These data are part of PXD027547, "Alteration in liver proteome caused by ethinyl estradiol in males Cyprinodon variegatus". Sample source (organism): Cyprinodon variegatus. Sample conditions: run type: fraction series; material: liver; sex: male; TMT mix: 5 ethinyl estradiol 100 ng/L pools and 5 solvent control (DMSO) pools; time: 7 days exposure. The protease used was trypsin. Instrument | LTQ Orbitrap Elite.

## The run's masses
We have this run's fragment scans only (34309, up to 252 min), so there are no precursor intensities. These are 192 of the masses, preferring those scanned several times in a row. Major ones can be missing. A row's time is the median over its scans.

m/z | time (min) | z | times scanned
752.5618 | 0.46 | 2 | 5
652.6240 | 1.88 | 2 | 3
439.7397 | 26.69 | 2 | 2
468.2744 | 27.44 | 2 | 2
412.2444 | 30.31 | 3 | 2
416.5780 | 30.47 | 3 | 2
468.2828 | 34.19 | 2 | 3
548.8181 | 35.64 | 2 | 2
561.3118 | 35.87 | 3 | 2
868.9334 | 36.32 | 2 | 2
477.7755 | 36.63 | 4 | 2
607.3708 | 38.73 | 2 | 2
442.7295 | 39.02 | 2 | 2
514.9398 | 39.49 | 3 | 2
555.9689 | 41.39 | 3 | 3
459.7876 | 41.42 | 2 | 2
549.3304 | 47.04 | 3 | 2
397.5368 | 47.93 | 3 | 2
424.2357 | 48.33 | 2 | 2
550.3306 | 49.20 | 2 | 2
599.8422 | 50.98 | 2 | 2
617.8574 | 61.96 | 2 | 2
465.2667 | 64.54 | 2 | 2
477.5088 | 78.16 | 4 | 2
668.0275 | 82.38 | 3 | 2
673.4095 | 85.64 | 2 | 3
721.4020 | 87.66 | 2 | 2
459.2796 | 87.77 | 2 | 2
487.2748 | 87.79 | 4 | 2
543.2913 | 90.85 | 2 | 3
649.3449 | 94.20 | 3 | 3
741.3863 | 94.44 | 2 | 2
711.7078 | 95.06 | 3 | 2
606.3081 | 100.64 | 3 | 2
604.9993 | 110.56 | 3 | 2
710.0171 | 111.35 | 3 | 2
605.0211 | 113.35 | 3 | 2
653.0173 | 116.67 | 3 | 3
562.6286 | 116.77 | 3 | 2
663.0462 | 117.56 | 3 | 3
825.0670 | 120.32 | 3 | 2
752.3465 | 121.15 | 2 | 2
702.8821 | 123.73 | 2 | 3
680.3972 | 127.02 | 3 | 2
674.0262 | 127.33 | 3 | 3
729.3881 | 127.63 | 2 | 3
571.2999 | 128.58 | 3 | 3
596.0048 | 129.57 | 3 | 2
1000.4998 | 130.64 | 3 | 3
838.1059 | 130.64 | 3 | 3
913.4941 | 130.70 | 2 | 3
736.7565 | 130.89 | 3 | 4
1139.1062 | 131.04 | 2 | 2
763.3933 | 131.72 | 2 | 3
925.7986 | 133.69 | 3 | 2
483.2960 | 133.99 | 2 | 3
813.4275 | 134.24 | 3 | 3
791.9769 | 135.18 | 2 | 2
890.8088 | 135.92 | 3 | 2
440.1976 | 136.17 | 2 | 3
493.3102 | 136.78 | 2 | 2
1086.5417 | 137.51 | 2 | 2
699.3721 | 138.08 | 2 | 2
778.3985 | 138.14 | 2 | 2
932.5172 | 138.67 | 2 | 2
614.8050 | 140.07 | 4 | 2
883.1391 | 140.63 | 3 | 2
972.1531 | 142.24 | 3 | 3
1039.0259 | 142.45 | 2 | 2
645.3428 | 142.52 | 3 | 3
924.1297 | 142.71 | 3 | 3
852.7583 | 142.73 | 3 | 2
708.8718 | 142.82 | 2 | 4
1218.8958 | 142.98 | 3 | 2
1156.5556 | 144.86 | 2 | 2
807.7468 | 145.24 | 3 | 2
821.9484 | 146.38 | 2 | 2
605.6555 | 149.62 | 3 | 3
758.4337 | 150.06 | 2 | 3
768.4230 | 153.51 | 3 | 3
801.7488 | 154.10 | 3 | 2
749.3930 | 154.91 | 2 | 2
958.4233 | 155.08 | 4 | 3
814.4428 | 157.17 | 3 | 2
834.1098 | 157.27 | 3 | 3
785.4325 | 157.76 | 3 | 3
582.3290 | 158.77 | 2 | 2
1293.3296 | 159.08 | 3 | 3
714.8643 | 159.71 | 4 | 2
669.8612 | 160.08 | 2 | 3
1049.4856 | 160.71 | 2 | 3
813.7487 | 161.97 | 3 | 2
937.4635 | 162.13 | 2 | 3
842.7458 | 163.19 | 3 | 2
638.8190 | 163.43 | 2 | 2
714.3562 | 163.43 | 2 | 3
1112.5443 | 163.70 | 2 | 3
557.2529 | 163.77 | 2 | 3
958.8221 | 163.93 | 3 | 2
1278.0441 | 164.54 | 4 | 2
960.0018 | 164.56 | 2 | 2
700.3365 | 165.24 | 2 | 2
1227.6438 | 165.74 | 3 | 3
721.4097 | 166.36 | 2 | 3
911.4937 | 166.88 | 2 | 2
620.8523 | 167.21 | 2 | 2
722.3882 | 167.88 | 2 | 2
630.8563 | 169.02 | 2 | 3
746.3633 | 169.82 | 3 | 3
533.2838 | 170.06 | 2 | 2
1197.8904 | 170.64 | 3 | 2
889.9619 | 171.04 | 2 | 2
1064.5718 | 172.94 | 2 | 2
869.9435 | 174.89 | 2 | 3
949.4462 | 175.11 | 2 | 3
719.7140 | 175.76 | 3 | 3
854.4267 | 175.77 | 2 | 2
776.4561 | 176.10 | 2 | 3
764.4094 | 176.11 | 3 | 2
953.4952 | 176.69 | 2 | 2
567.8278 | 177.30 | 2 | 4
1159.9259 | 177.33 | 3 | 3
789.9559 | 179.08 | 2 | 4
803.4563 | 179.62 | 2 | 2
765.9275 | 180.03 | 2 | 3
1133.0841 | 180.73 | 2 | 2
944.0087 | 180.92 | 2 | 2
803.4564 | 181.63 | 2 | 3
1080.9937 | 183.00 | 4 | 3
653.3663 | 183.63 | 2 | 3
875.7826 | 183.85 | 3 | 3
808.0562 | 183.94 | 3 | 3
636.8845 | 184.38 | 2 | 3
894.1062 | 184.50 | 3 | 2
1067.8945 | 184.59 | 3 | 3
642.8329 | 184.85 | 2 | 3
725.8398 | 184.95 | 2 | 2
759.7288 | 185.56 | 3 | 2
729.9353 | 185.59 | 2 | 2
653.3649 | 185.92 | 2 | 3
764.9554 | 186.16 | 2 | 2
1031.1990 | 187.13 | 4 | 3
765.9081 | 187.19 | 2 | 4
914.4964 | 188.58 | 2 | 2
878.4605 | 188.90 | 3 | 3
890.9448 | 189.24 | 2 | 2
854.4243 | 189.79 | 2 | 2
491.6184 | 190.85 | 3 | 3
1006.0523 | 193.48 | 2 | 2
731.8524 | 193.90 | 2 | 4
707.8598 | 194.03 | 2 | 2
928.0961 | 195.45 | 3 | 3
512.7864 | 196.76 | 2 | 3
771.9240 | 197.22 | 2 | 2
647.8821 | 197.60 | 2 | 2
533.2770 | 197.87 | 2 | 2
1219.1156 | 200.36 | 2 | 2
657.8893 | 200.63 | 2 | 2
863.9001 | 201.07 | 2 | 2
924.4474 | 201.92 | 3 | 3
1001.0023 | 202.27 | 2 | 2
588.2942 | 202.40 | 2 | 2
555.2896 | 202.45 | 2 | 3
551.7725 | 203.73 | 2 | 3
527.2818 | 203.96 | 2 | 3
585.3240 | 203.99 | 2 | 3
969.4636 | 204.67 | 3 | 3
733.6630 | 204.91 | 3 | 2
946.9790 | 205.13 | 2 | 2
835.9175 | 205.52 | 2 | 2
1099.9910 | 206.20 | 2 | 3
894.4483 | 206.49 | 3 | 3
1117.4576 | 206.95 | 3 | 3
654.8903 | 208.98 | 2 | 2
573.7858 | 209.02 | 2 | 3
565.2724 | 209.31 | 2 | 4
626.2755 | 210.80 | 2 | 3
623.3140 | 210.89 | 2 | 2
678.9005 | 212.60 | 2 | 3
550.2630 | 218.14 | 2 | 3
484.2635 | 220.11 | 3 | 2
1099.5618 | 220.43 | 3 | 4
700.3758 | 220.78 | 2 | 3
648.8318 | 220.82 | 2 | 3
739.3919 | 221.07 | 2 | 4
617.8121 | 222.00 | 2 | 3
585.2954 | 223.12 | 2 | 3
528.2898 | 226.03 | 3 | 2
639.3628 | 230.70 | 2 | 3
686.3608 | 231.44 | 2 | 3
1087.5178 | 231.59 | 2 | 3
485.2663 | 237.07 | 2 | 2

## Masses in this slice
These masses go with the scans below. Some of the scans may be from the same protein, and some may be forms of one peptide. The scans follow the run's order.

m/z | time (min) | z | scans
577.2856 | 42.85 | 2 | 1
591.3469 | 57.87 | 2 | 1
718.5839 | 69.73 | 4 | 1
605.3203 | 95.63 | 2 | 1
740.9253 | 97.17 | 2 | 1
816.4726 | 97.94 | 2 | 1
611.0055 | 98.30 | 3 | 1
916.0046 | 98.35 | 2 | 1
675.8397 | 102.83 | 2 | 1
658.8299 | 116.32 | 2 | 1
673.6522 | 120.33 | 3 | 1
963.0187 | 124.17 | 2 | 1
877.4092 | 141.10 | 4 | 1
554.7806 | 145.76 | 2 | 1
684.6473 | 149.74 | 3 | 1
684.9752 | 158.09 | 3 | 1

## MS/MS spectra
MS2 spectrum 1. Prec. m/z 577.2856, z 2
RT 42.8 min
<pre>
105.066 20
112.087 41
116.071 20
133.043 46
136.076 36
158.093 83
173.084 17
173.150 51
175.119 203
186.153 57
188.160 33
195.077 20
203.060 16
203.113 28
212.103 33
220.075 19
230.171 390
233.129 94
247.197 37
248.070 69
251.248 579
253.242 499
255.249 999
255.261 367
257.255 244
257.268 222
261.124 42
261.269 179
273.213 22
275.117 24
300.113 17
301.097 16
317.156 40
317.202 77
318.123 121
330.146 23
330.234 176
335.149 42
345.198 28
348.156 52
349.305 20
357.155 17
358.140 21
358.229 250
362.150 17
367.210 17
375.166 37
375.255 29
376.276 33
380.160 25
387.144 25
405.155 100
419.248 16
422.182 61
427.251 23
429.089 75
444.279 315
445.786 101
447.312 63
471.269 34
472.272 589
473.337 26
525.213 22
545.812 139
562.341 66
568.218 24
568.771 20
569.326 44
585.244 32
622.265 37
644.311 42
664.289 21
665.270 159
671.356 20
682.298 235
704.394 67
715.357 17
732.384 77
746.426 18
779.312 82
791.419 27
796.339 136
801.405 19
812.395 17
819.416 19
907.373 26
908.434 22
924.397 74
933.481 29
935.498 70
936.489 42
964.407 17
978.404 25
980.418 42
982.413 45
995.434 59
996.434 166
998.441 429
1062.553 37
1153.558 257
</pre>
Fragment matches: 112.087 [imm. R-NH3], 133.043 [imm. C(cam)], 136.076 [imm. Y], 158.093 [y(1)-NH3], 175.119 [y(1)], 230.171 [intact tag], 318.123 [y(2)-NH3], 330.146 [int PYS-H2O], 330.234 [a(1)], 335.149 [y(2)], 348.156 [int PYS], 358.229 [b(1)], 375.166 [int NPY], 405.155 [y(3)-NH3], 422.182 [y(3)], 444.279 [a(2)], 472.272 [b(2)], 568.218 [y(4)-NH3], 568.771 [precursor-NH3++], 569.326 [b(3)], 585.244 [y(4)], 664.289 [y(5)-H2O], 665.270 [y(5)-NH3], 682.298 [y(5)], 704.394 [a(4)], 715.357 [b(4)-NH3], 732.384 [b(4)], 779.312 [y(6)-NH3], 796.339 [y(6)], 801.405 [b(5)-H2O], 819.416 [b(5)], 1153.558 [precursor]
Shortlist:
#1 [TMT6plex]-QNPYSC[Carbamidomethyl]R, confident

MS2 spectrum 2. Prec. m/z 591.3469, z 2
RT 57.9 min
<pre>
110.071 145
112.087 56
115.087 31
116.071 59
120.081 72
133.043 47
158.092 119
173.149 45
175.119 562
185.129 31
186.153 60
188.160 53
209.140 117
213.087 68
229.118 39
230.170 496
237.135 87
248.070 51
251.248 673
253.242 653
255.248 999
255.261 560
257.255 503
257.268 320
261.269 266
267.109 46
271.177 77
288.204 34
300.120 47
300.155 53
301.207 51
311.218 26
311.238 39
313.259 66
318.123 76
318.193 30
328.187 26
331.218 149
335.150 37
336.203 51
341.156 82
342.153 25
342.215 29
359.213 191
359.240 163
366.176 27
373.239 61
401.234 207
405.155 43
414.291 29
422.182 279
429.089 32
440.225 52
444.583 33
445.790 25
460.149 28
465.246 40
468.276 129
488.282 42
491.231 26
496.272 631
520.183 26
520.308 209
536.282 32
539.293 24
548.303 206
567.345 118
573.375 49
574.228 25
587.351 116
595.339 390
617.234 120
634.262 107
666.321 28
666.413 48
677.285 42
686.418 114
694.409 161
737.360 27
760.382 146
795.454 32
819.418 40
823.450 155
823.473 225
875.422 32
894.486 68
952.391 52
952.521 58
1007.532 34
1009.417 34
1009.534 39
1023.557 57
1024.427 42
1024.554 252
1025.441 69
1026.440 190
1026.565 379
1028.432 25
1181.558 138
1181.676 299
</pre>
Fragment matches: 110.071 [imm. H], 112.087 [imm. R-NH3], 158.092 [y(1)-NH3], 175.119 [y(1)], 230.170 [intact tag], 271.177 [y(2)-NH3], 288.204 [y(2)], 300.155 [int VEA], 328.187 [int VVE], 331.218 [a(1)], 336.203 [int HVV], 342.215 [y(3)-NH3], 359.213 [b(1)], 359.240 [y(3)], 465.246 [int HVVE], 468.276 [a(2)], 488.282 [y(4)], 496.272 [b(2)], 567.345 [a(3)], 587.351 [y(5)], 595.339 [b(3)], 666.413 [a(4)], 686.418 [y(6)], 694.409 [b(4)], 795.454 [a(5)], 823.450 [b(5)], 823.473 [y(7)], 894.486 [b(6)], 1181.676 [precursor]
Shortlist:
#1 [TMT6plex]-EHVVEALR, confident

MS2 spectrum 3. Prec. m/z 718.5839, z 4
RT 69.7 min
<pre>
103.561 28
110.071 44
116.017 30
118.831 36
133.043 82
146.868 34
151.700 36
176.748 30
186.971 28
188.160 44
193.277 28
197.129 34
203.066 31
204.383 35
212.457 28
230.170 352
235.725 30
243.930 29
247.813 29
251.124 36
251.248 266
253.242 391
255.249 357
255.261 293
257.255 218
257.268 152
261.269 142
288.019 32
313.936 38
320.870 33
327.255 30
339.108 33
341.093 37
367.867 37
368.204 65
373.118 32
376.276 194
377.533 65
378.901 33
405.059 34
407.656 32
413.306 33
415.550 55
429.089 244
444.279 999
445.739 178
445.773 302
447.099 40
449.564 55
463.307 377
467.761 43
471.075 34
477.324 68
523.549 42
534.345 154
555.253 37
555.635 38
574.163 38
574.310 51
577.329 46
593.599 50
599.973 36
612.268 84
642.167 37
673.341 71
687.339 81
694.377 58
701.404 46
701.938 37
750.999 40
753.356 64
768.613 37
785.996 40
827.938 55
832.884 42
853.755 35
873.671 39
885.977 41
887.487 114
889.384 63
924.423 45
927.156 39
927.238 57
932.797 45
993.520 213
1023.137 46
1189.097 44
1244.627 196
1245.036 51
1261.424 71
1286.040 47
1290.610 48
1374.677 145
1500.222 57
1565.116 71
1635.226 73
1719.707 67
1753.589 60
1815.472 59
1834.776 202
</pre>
Fragment matches: 110.071 [imm. H], 133.043 [imm. C(cam)], 230.170 [intact tag], 376.276 [y(1)], 377.533 [b(5)+++], 415.550 [b(6)+++], 463.307 [y(2)], 534.345 [y(3)], 612.268 [b(11)+++], 687.339 [b(7)++], 694.377 [y(4)], 889.384 [b(10)++], 924.423 [y(6)], 993.520 [b(4)], 1244.627 [b(6)], 1834.776 [b(11)]
Shortlist:
#1 [TMT6plex]-MC[Carbamidomethyl]K[TMT6plex]DHNEC[Carbamidomethyl]EDGIDDC[Carbamidomethyl]ASK[TMT6plex], confident

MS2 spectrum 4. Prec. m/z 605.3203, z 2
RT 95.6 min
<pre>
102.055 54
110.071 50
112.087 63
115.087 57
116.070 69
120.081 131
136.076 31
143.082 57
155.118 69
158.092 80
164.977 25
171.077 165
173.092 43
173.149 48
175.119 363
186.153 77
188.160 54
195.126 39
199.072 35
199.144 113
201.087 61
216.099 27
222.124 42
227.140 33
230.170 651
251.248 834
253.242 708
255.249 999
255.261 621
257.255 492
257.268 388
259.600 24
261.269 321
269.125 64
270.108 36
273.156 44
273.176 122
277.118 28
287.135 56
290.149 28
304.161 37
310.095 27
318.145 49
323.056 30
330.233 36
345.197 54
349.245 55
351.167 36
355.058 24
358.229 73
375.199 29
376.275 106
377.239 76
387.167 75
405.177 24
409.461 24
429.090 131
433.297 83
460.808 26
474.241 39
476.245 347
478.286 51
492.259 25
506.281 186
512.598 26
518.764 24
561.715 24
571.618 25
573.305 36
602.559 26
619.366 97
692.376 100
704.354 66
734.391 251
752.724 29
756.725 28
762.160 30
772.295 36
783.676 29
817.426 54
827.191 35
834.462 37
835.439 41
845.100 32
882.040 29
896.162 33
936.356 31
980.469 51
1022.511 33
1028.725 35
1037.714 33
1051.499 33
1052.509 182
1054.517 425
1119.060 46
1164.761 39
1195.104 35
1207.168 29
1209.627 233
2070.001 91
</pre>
Fragment matches: 102.055 [imm. E], 112.087 [imm. R-NH3], 120.081 [imm. F], 158.092 [y(1)-NH3], 175.119 [y(1)], 230.170 [intact tag], 287.135 [y(2)-NH3], 304.161 [y(2)], 349.245 [a(1)], 375.199 [y(3)], 377.239 [b(1)], 476.245 [y(4)], 478.286 [a(2)], 506.281 [b(2)], 619.366 [b(3)], 704.354 [y(6)], 734.391 [b(4)], 817.426 [b(5)-H2O], 835.439 [b(5)], 1209.627 [precursor]
Shortlist:
#1 [TMT6plex]-FELDTAER, confident

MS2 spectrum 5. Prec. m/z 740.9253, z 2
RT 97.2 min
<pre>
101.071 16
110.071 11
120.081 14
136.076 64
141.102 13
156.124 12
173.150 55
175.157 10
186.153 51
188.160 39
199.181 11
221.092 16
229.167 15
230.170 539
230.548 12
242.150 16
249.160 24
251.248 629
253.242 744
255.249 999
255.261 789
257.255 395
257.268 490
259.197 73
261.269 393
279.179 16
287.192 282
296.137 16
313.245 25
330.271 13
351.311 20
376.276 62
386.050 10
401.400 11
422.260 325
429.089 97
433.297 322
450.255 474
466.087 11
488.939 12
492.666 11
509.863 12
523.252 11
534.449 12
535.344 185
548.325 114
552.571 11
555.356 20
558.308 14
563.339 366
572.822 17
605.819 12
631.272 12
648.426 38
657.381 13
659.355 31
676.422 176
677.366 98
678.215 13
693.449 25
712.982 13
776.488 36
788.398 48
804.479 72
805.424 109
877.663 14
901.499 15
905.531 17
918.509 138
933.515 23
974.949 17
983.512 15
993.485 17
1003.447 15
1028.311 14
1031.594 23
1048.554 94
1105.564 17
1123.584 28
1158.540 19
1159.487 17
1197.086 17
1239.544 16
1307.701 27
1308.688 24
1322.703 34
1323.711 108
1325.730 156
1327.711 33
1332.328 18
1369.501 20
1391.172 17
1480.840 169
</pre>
Fragment matches: 101.071 [imm. Q], 136.076 [imm. Y], 230.170 [intact tag], 259.197 [a(1)], 287.192 [b(1)], 376.276 [y(1)], 422.260 [a(2)], 433.297 [y(2)], 450.255 [b(2)], 535.344 [a(3)], 548.325 [y(3)], 563.339 [b(3)], 648.426 [a(4)], 659.355 [y(4)-H2O], 676.422 [b(4)], 677.366 [y(4)], 776.488 [a(5)], 788.398 [y(5)-NH3], 804.479 [b(5)], 805.424 [y(5)], 918.509 [y(6)], 1031.594 [y(7)], 1048.554 [b(7)], 1105.564 [b(8)], 1480.840 [precursor]
Shortlist:
#1 [TMT6plex]-GYILQEDGK[TMT6plex], confident

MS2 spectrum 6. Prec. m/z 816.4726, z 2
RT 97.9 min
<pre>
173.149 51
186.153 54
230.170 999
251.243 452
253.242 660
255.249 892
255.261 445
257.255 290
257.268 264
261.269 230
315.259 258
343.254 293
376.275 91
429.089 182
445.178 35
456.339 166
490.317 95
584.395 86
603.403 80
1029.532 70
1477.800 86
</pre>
Fragment matches: 230.170 [intact tag], 315.259 [a(1)], 343.254 [b(1)], 376.275 [y(1)], 456.339 [b(2)], 490.317 [y(2)], 584.395 [b(3)], 603.403 [y(3)], 1029.532 [b(8)]
Shortlist:
#1 [TMT6plex]-ILQESGGDINK[TMT6plex], confident

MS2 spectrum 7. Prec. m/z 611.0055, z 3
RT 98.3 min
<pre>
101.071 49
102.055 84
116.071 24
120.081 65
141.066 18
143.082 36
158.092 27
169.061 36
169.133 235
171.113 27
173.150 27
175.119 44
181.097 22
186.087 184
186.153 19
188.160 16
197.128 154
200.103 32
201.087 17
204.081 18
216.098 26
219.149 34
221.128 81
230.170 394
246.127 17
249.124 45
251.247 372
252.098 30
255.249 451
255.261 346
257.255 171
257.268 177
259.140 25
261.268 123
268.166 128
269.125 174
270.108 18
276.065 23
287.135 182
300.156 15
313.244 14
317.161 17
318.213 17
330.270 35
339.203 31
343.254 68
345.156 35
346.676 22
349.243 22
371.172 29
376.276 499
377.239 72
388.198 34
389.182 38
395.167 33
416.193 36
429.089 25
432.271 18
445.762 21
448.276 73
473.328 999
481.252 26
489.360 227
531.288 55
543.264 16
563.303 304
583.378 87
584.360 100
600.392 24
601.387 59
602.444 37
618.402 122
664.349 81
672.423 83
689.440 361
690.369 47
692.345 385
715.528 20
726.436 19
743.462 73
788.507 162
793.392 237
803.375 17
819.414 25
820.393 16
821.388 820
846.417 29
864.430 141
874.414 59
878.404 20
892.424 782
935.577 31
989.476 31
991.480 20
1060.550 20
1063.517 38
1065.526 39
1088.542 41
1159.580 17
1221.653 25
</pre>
Fragment matches: 101.071 [imm. Q], 102.055 [imm. E], 120.081 [imm. F], 143.082 [int AA], 169.133 [int PV-CO], 171.113 [int VA], 197.128 [int PV], 200.103 [int AQ], 201.087 [int EA], 230.170 [intact tag], 268.166 [int APV], 339.203 [int APVA], 349.243 [a(1)], 376.276 [y(1)], 377.239 [b(1)], 448.276 [b(2)], 473.328 [y(2)], 563.303 [b(3)], 583.378 [y(3)-H2O], 584.360 [y(3)-NH3], 601.387 [y(3)], 664.349 [a(4)], 672.423 [y(4)], 692.345 [b(4)], 726.436 [y(5)-NH3], 743.462 [y(5)], 793.392 [a(5)], 803.375 [b(5)-H2O], 821.388 [b(5)], 864.430 [a(6)], 874.414 [b(6)-H2O], 892.424 [b(6)], 989.476 [b(7)], 1060.550 [a(8)], 1088.542 [b(8)], 1159.580 [b(9)]
Shortlist:
#1 [TMT6plex]-FADEEAPVAAQPK[TMT6plex], confident

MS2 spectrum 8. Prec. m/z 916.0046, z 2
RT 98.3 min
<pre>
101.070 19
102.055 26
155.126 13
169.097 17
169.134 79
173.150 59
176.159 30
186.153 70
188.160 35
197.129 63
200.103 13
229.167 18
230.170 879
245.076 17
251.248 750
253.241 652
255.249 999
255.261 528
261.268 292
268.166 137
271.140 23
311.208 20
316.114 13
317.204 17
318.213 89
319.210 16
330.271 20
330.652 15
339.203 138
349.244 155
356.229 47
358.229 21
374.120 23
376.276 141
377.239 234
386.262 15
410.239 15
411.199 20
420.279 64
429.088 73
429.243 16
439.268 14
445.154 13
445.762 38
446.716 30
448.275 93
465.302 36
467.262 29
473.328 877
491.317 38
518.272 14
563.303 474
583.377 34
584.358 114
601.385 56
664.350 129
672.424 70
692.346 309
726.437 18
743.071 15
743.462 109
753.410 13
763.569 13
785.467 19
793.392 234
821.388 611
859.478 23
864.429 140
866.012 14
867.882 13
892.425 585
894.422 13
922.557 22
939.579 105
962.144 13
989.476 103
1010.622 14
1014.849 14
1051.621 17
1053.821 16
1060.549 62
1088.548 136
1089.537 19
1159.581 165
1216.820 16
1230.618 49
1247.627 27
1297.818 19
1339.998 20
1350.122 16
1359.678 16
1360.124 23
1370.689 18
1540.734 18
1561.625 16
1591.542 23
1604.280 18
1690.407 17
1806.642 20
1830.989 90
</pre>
The same neutral mass as scan 7, at another charge and at about the same time. Recurring here: that scan's b(7), b(8), b(9), y(1), y(2), y(3), y(4) and y(5).
Fragment matches: 101.070 [imm. Q], 102.055 [imm. E], 169.097 [int AP], 169.134 [int PV-CO], 197.129 [int PV], 200.103 [int AQ], 230.170 [intact tag], 245.076 [int DE], 268.166 [int APV], 271.140 [int AAQ], 316.114 [int ADE], 339.203 [int APVA], 349.244 [a(1)], 374.120 [int DEE], 376.276 [y(1)], 377.239 [b(1)], 420.279 [a(2)], 445.154 [int ADEE], 448.275 [b(2)], 467.262 [int PVAAQ], 473.328 [y(2)], 563.303 [b(3)], 583.377 [y(3)-H2O], 584.358 [y(3)-NH3], 601.385 [y(3)], 664.350 [a(4)], 672.424 [y(4)], 692.346 [b(4)], 726.437 [y(5)-NH3], 743.462 [y(5)], 793.392 [a(5)], 821.388 [b(5)], 864.429 [a(6)], 892.425 [b(6)], 922.557 [y(7)-NH3], 939.579 [y(7)], 989.476 [b(7)], 1010.622 [y(8)], 1060.549 [a(8)], 1088.548 [b(8)], 1159.581 [b(9)], 1230.618 [b(10)], 1830.989 [precursor]
Shortlist:
#1 [TMT6plex]-FADEEAPVAAQPK[TMT6plex], confident

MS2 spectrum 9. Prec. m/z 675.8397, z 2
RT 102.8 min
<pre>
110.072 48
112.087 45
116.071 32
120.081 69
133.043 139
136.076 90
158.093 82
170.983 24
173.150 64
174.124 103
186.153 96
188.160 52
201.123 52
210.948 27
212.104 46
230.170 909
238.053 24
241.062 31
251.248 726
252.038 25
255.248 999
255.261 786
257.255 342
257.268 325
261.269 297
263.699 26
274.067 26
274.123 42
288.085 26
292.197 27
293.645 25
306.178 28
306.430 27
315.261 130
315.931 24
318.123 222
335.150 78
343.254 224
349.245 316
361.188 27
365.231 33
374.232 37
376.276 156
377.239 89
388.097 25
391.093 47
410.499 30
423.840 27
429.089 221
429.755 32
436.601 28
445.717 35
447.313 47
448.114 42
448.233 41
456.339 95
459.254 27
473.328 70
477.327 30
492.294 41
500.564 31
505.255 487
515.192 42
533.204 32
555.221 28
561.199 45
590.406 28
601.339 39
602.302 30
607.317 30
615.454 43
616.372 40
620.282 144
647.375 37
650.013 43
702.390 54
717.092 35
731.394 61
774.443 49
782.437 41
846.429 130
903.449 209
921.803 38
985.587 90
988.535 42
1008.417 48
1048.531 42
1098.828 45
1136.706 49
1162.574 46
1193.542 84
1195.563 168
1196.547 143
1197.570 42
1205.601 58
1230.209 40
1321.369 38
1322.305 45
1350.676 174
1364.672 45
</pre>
Fragment matches: 112.087 [imm. R-NH3], 133.043 [imm. C(cam)], 158.093 [y(1)-NH3], 230.170 [intact tag], 315.261 [a(1)], 318.123 [y(2)-NH3], 335.150 [y(2)], 343.254 [b(1)], 448.233 [y(3)], 456.339 [b(2)], 505.255 [y(4)], 616.372 [b(3)], 620.282 [y(5)], 731.394 [b(4)], 846.429 [b(5)], 903.449 [b(6)], 1008.417 [y(8)], 1350.676 [precursor]
Shortlist:
#1 [TMT6plex]-LLC[Carbamidomethyl]DN[Deamidated]GLC[Carbamidomethyl]R, confident

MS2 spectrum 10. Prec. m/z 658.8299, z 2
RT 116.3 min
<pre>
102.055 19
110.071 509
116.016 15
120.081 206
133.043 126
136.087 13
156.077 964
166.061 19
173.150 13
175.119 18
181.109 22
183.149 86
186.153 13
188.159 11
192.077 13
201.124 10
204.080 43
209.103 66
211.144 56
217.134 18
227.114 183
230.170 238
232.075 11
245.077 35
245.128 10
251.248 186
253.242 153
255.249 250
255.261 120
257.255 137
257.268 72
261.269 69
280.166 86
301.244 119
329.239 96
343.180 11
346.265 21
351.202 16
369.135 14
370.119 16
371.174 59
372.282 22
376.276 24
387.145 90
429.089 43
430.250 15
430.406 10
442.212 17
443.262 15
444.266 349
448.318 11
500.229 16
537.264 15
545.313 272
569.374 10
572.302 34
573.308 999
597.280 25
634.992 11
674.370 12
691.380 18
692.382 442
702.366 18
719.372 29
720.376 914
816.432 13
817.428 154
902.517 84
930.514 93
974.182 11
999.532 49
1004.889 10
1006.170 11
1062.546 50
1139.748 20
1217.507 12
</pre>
Fragment matches: 102.055 [imm. E], 110.071 [imm. H], 120.081 [imm. F], 133.043 [imm. C(cam)], 156.077 [y(1)], 183.149 [int PL-CO], 204.080 [int C[Carbamidomethyl]A-CO], 209.103 [y(2)-H2O], 211.144 [int PL], 217.134 [int FP-CO], 227.114 [y(2)], 230.170 [intact tag], 232.075 [int C[Carbamidomethyl]A], 245.077 [int DE], 245.128 [int FP], 301.244 [a(1)], 329.239 [b(1)], 369.135 [y(3)-H2O], 371.174 [int PLC[Carbamidomethyl]], 387.145 [y(3)], 442.212 [int PLC[Carbamidomethyl]A], 444.266 [b(2)], 500.229 [y(4)], 545.313 [a(3)], 573.308 [b(3)], 597.280 [y(5)], 692.382 [a(4)], 702.366 [b(4)-H2O], 720.376 [b(4)], 817.428 [b(5)], 902.517 [a(6)], 930.514 [b(6)]
Shortlist:
#1 [TMT6plex]-VDEFPLC[Carbamidomethyl]AH, confident

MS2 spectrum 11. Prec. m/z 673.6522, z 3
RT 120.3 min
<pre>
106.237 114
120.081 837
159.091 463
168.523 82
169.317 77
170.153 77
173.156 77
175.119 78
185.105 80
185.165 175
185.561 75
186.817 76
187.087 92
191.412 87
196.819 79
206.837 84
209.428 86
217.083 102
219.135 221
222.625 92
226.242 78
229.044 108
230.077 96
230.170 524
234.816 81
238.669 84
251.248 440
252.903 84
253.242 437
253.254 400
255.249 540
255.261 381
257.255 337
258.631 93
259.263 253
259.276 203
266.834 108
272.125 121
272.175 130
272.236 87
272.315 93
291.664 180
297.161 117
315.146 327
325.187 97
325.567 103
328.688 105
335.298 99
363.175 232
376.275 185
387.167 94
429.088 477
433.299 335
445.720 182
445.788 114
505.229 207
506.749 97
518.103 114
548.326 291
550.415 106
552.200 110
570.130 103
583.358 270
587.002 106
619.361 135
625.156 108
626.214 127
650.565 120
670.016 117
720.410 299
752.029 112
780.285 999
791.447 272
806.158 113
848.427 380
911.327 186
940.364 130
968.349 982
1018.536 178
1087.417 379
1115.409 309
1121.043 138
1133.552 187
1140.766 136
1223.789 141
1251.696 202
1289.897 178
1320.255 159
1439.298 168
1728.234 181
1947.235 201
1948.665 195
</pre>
Fragment matches: 120.081 [imm. F], 230.170 [intact tag], 376.275 [y(1)], 433.299 [y(2)], 505.229 [b(2)], 548.326 [y(3)], 619.361 [y(4)], 720.410 [y(5)], 780.285 [b(4)], 791.447 [y(6)], 911.327 [b(5)], 968.349 [b(6)], 1087.417 [a(7)], 1115.409 [b(7)]
Shortlist:
#1 [TMT6plex]-C[Carbamidomethyl]DC[Carbamidomethyl]DMGFIATADGK[TMT6plex], confident

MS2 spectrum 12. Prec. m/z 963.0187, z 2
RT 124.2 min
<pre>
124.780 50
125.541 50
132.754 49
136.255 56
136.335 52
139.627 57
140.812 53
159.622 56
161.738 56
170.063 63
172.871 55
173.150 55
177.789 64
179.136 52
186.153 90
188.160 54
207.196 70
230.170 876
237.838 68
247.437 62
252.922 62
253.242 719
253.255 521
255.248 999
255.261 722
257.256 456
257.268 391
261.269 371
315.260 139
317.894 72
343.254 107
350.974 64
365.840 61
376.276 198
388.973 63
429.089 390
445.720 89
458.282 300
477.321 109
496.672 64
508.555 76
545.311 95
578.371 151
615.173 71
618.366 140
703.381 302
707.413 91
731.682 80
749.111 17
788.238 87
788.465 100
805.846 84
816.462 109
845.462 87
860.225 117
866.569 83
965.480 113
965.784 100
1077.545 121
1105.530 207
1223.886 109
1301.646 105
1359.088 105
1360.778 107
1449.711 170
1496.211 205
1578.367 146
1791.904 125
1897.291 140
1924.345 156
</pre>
Fragment matches: 230.170 [intact tag], 315.260 [a(1)], 343.254 [b(1)], 376.276 [y(1)], 458.282 [b(2)], 477.321 [y(2)], 545.311 [b(3)], 578.371 [y(3)], 703.381 [b(5)], 707.413 [y(4)], 788.465 [a(6)], 816.462 [b(6)], 1077.545 [a(8)], 1105.530 [b(8)]
Shortlist:
#1 [TMT6plex]-LDSTGLEC[Carbamidomethyl]IETTK[TMT6plex], confident

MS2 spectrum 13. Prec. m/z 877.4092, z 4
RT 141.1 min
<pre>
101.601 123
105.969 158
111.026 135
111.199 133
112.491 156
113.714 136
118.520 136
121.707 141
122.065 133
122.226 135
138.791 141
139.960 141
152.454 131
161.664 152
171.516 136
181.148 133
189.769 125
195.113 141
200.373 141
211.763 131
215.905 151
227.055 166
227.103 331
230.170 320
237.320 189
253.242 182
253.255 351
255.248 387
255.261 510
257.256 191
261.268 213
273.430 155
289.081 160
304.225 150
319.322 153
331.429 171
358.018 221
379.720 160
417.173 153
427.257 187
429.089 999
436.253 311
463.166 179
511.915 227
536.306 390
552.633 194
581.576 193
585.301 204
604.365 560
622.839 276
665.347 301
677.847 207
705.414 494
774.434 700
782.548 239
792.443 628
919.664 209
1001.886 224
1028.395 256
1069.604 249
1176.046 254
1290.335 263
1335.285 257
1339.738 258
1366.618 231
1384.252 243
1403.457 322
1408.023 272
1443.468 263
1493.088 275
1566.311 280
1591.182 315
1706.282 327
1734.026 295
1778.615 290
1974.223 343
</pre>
Fragment matches: 230.170 [intact tag], 536.306 [y(2)], 604.365 [b(4)], 665.347 [y(3)], 705.414 [b(5)], 774.434 [b(6)-H2O], 792.443 [b(6)]
Shortlist:
#1 [TMT6plex]-GLGFTSVN[Deamidated]GGQGGEVDDNSLSPEAC[Carbamidomethyl]YEC[Carbamidomethyl]K[TMT6plex], tentative
#2 [TMT6plex]-GLGFTSVNGGQGGEVDDN[Deamidated]SLSPEAC[Carbamidomethyl]YEC[Carbamidomethyl]K[TMT6plex], doubtful

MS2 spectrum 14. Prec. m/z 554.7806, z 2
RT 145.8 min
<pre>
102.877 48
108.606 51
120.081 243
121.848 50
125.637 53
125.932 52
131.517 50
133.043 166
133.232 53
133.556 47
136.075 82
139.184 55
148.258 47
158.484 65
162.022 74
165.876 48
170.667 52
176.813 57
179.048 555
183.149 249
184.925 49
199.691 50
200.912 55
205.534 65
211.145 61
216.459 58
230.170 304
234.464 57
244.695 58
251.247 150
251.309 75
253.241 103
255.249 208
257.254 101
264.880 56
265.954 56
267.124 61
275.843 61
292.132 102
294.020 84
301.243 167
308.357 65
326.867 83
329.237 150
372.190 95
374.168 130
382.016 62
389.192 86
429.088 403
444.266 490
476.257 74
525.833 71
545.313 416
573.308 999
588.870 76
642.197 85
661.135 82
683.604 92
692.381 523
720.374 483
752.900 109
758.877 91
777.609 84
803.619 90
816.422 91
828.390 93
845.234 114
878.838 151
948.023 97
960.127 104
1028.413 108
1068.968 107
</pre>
Against scan 10, this peptide measures about 208.10 Da lighter. Recurring here: that scan's b(1), b(2), b(3) and b(4). Moved by the same mass: scan 10's y(3) to 179.048 (y(1) here), y(4) to 292.132 (y(2) here).
Fragment matches: 120.081 [imm. F], 133.043 [imm. C(cam)], 179.048 [y(1)], 230.170 [intact tag], 292.132 [y(2)], 301.243 [a(1)], 329.237 [b(1)], 374.168 [int EFP], 444.266 [b(2)], 545.313 [a(3)], 573.308 [b(3)], 692.381 [a(4)], 720.374 [b(4)]
Shortlist:
#1 [TMT6plex]-VDEFPLC[Carbamidomethyl], confident

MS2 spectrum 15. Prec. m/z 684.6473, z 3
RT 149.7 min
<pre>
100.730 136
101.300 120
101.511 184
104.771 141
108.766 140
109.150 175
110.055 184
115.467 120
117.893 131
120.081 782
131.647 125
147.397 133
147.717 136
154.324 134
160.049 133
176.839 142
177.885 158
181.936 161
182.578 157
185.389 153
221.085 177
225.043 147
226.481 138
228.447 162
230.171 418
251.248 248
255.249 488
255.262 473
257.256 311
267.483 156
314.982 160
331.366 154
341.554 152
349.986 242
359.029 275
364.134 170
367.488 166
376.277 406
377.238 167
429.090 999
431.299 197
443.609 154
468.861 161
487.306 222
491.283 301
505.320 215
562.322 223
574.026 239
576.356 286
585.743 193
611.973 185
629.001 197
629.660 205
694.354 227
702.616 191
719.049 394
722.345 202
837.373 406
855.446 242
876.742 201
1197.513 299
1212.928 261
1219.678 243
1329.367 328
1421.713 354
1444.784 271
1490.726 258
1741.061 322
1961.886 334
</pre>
Fragment matches: 120.081 [imm. F], 230.171 [intact tag], 376.277 [y(1)], 377.238 [b(1)], 487.306 [y(2)-H2O], 491.283 [b(2)], 505.320 [y(2)], 562.322 [b(3)], 576.356 [y(3)], 694.354 [a(4)], 722.345 [b(4)], 837.373 [b(5)]
Shortlist:
#1 [TMT6plex]-FNAC[Carbamidomethyl]DFDDMMAEK[TMT6plex], confident

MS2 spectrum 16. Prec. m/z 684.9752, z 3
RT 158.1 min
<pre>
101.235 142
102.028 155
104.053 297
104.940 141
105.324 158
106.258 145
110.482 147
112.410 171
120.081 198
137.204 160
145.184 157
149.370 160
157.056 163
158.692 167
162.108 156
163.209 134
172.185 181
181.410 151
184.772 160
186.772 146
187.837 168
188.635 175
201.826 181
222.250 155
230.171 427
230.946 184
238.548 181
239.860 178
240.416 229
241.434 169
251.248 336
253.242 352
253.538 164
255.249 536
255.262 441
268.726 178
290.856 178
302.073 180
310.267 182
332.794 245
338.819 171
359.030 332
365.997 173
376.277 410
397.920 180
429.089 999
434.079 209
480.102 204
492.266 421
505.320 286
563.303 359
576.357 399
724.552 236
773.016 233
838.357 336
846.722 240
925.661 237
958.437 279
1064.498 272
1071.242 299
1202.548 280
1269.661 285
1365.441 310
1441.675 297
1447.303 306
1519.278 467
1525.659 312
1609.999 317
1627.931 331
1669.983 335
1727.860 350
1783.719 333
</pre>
Relative to scan 15, this peptide measures about 0.98 Da heavier. Recurring here: scan 15's y(1), y(2) and y(3). Moved by the same mass: scan 15's b(2) to 492.266, b(3) to 563.303, b(5) to 838.357.
Fragment matches: 104.053 [imm. M], 120.081 [imm. F], 230.171 [intact tag], 376.277 [y(1)], 492.266 [b(2)], 505.320 [y(2)], 563.303 [b(3)], 576.357 [y(3)], 838.357 [b(5)]
Shortlist:
#1 [TMT6plex]-FN[Deamidated]AC[Carbamidomethyl]DFDDMMAEK[TMT6plex], leaning

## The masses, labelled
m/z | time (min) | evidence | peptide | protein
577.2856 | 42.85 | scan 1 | [TMT6plex]-QNPYSC[Carbamidomethyl]R | N-acetyltaurine hydrolase (A0A3Q2EGX4)
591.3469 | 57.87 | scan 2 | [TMT6plex]-EHVVEALR | Ribosomal protein L10 (A0A3Q2E1S8)
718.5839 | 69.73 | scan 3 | [TMT6plex]-MC[Carbamidomethyl]K[TMT6plex]DHNEC[Carbamidomethyl]EDGIDDC[Carbamidomethyl]ASK[TMT6plex] | Fibrillin-1 (A0A3Q2E0A0)
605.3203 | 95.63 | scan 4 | [TMT6plex]-FELDTAER | Dolichyl-diphosphooligosaccharide--protein glycosyltransferase subunit 2 (A0A3Q2C847)
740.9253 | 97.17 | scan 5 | [TMT6plex]-GYILQEDGK[TMT6plex] | Fibrillin-1 (A0A3Q2E0A0)
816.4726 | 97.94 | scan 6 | [TMT6plex]-ILQESGGDINK[TMT6plex] | N-acetyltaurine hydrolase (A0A3Q2EGX4)
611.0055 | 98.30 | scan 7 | [TMT6plex]-FADEEAPVAAQPK[TMT6plex] | Dolichyl-diphosphooligosaccharide--protein glycosyltransferase subunit 2 (A0A3Q2C847)
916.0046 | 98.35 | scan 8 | [TMT6plex]-FADEEAPVAAQPK[TMT6plex] | Dolichyl-diphosphooligosaccharide--protein glycosyltransferase subunit 2 (A0A3Q2C847)
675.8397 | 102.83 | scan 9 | [TMT6plex]-LLC[Carbamidomethyl]DN[Deamidated]GLC[Carbamidomethyl]R | Fibrillin-1 (A0A3Q2E0A0)
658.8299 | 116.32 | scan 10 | [TMT6plex]-VDEFPLC[Carbamidomethyl]AH | Ribosomal protein L10 (A0A3Q2E1S8)
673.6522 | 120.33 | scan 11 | [TMT6plex]-C[Carbamidomethyl]DC[Carbamidomethyl]DMGFIATADGK[TMT6plex] | Fibrillin-1 (A0A3Q2E0A0)
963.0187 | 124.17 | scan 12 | [TMT6plex]-LDSTGLEC[Carbamidomethyl]IETTK[TMT6plex] | Fibrillin-1 (A0A3Q2E0A0)
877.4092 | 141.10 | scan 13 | [TMT6plex]-GLGFTSVN[Deamidated]GGQGGEVDDNSLSPEAC[Carbamidomethyl]YEC[Carbamidomethyl]K[TMT6plex] (only a guess) | Fibrillin-1 (A0A3Q2E0A0), if the peptide is right
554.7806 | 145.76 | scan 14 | [TMT6plex]-VDEFPLC[Carbamidomethyl] | Ribosomal protein L10 (A0A3Q2E1S8)
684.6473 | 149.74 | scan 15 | [TMT6plex]-FNAC[Carbamidomethyl]DFDDMMAEK[TMT6plex] | Ribosomal protein L10 (A0A3Q2E1S8)
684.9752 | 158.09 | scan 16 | [TMT6plex]-FN[Deamidated]AC[Carbamidomethyl]DFDDMMAEK[TMT6plex] (uncertain) | Ribosomal protein L10 (A0A3Q2E1S8), if the peptide is right

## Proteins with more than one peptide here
- Scans 1 and 6: 2 peptides of N-acetyltaurine hydrolase (A0A3Q2EGX4). These scans cover residues 62-68 and 215-225 of its 349 residues.
- Scans 2, 10, 14 and 15: 4 peptides of Ribosomal protein L10 (A0A3Q2E1S8). These scans cover residues 43-51, 146-153 and 176-188 of its 215 residues. Scan 16 may belong here too.
- Scans 3, 5, 9, 11 and 12: 5 peptides of Fibrillin-1 (A0A3Q2E0A0). These scans cover residues 758-766, 822-834, 1411-1424, 2215-2232 and 2444-2452 of its 2829 residues. Scan 13 may belong here too.
- Scans 4, 7 and 8: 2 peptides of Dolichyl-diphosphooligosaccharide--protein glycosyltransferase subunit 2 (A0A3Q2C847). These scans cover residues 463-470 and 507-519 of its 633 residues.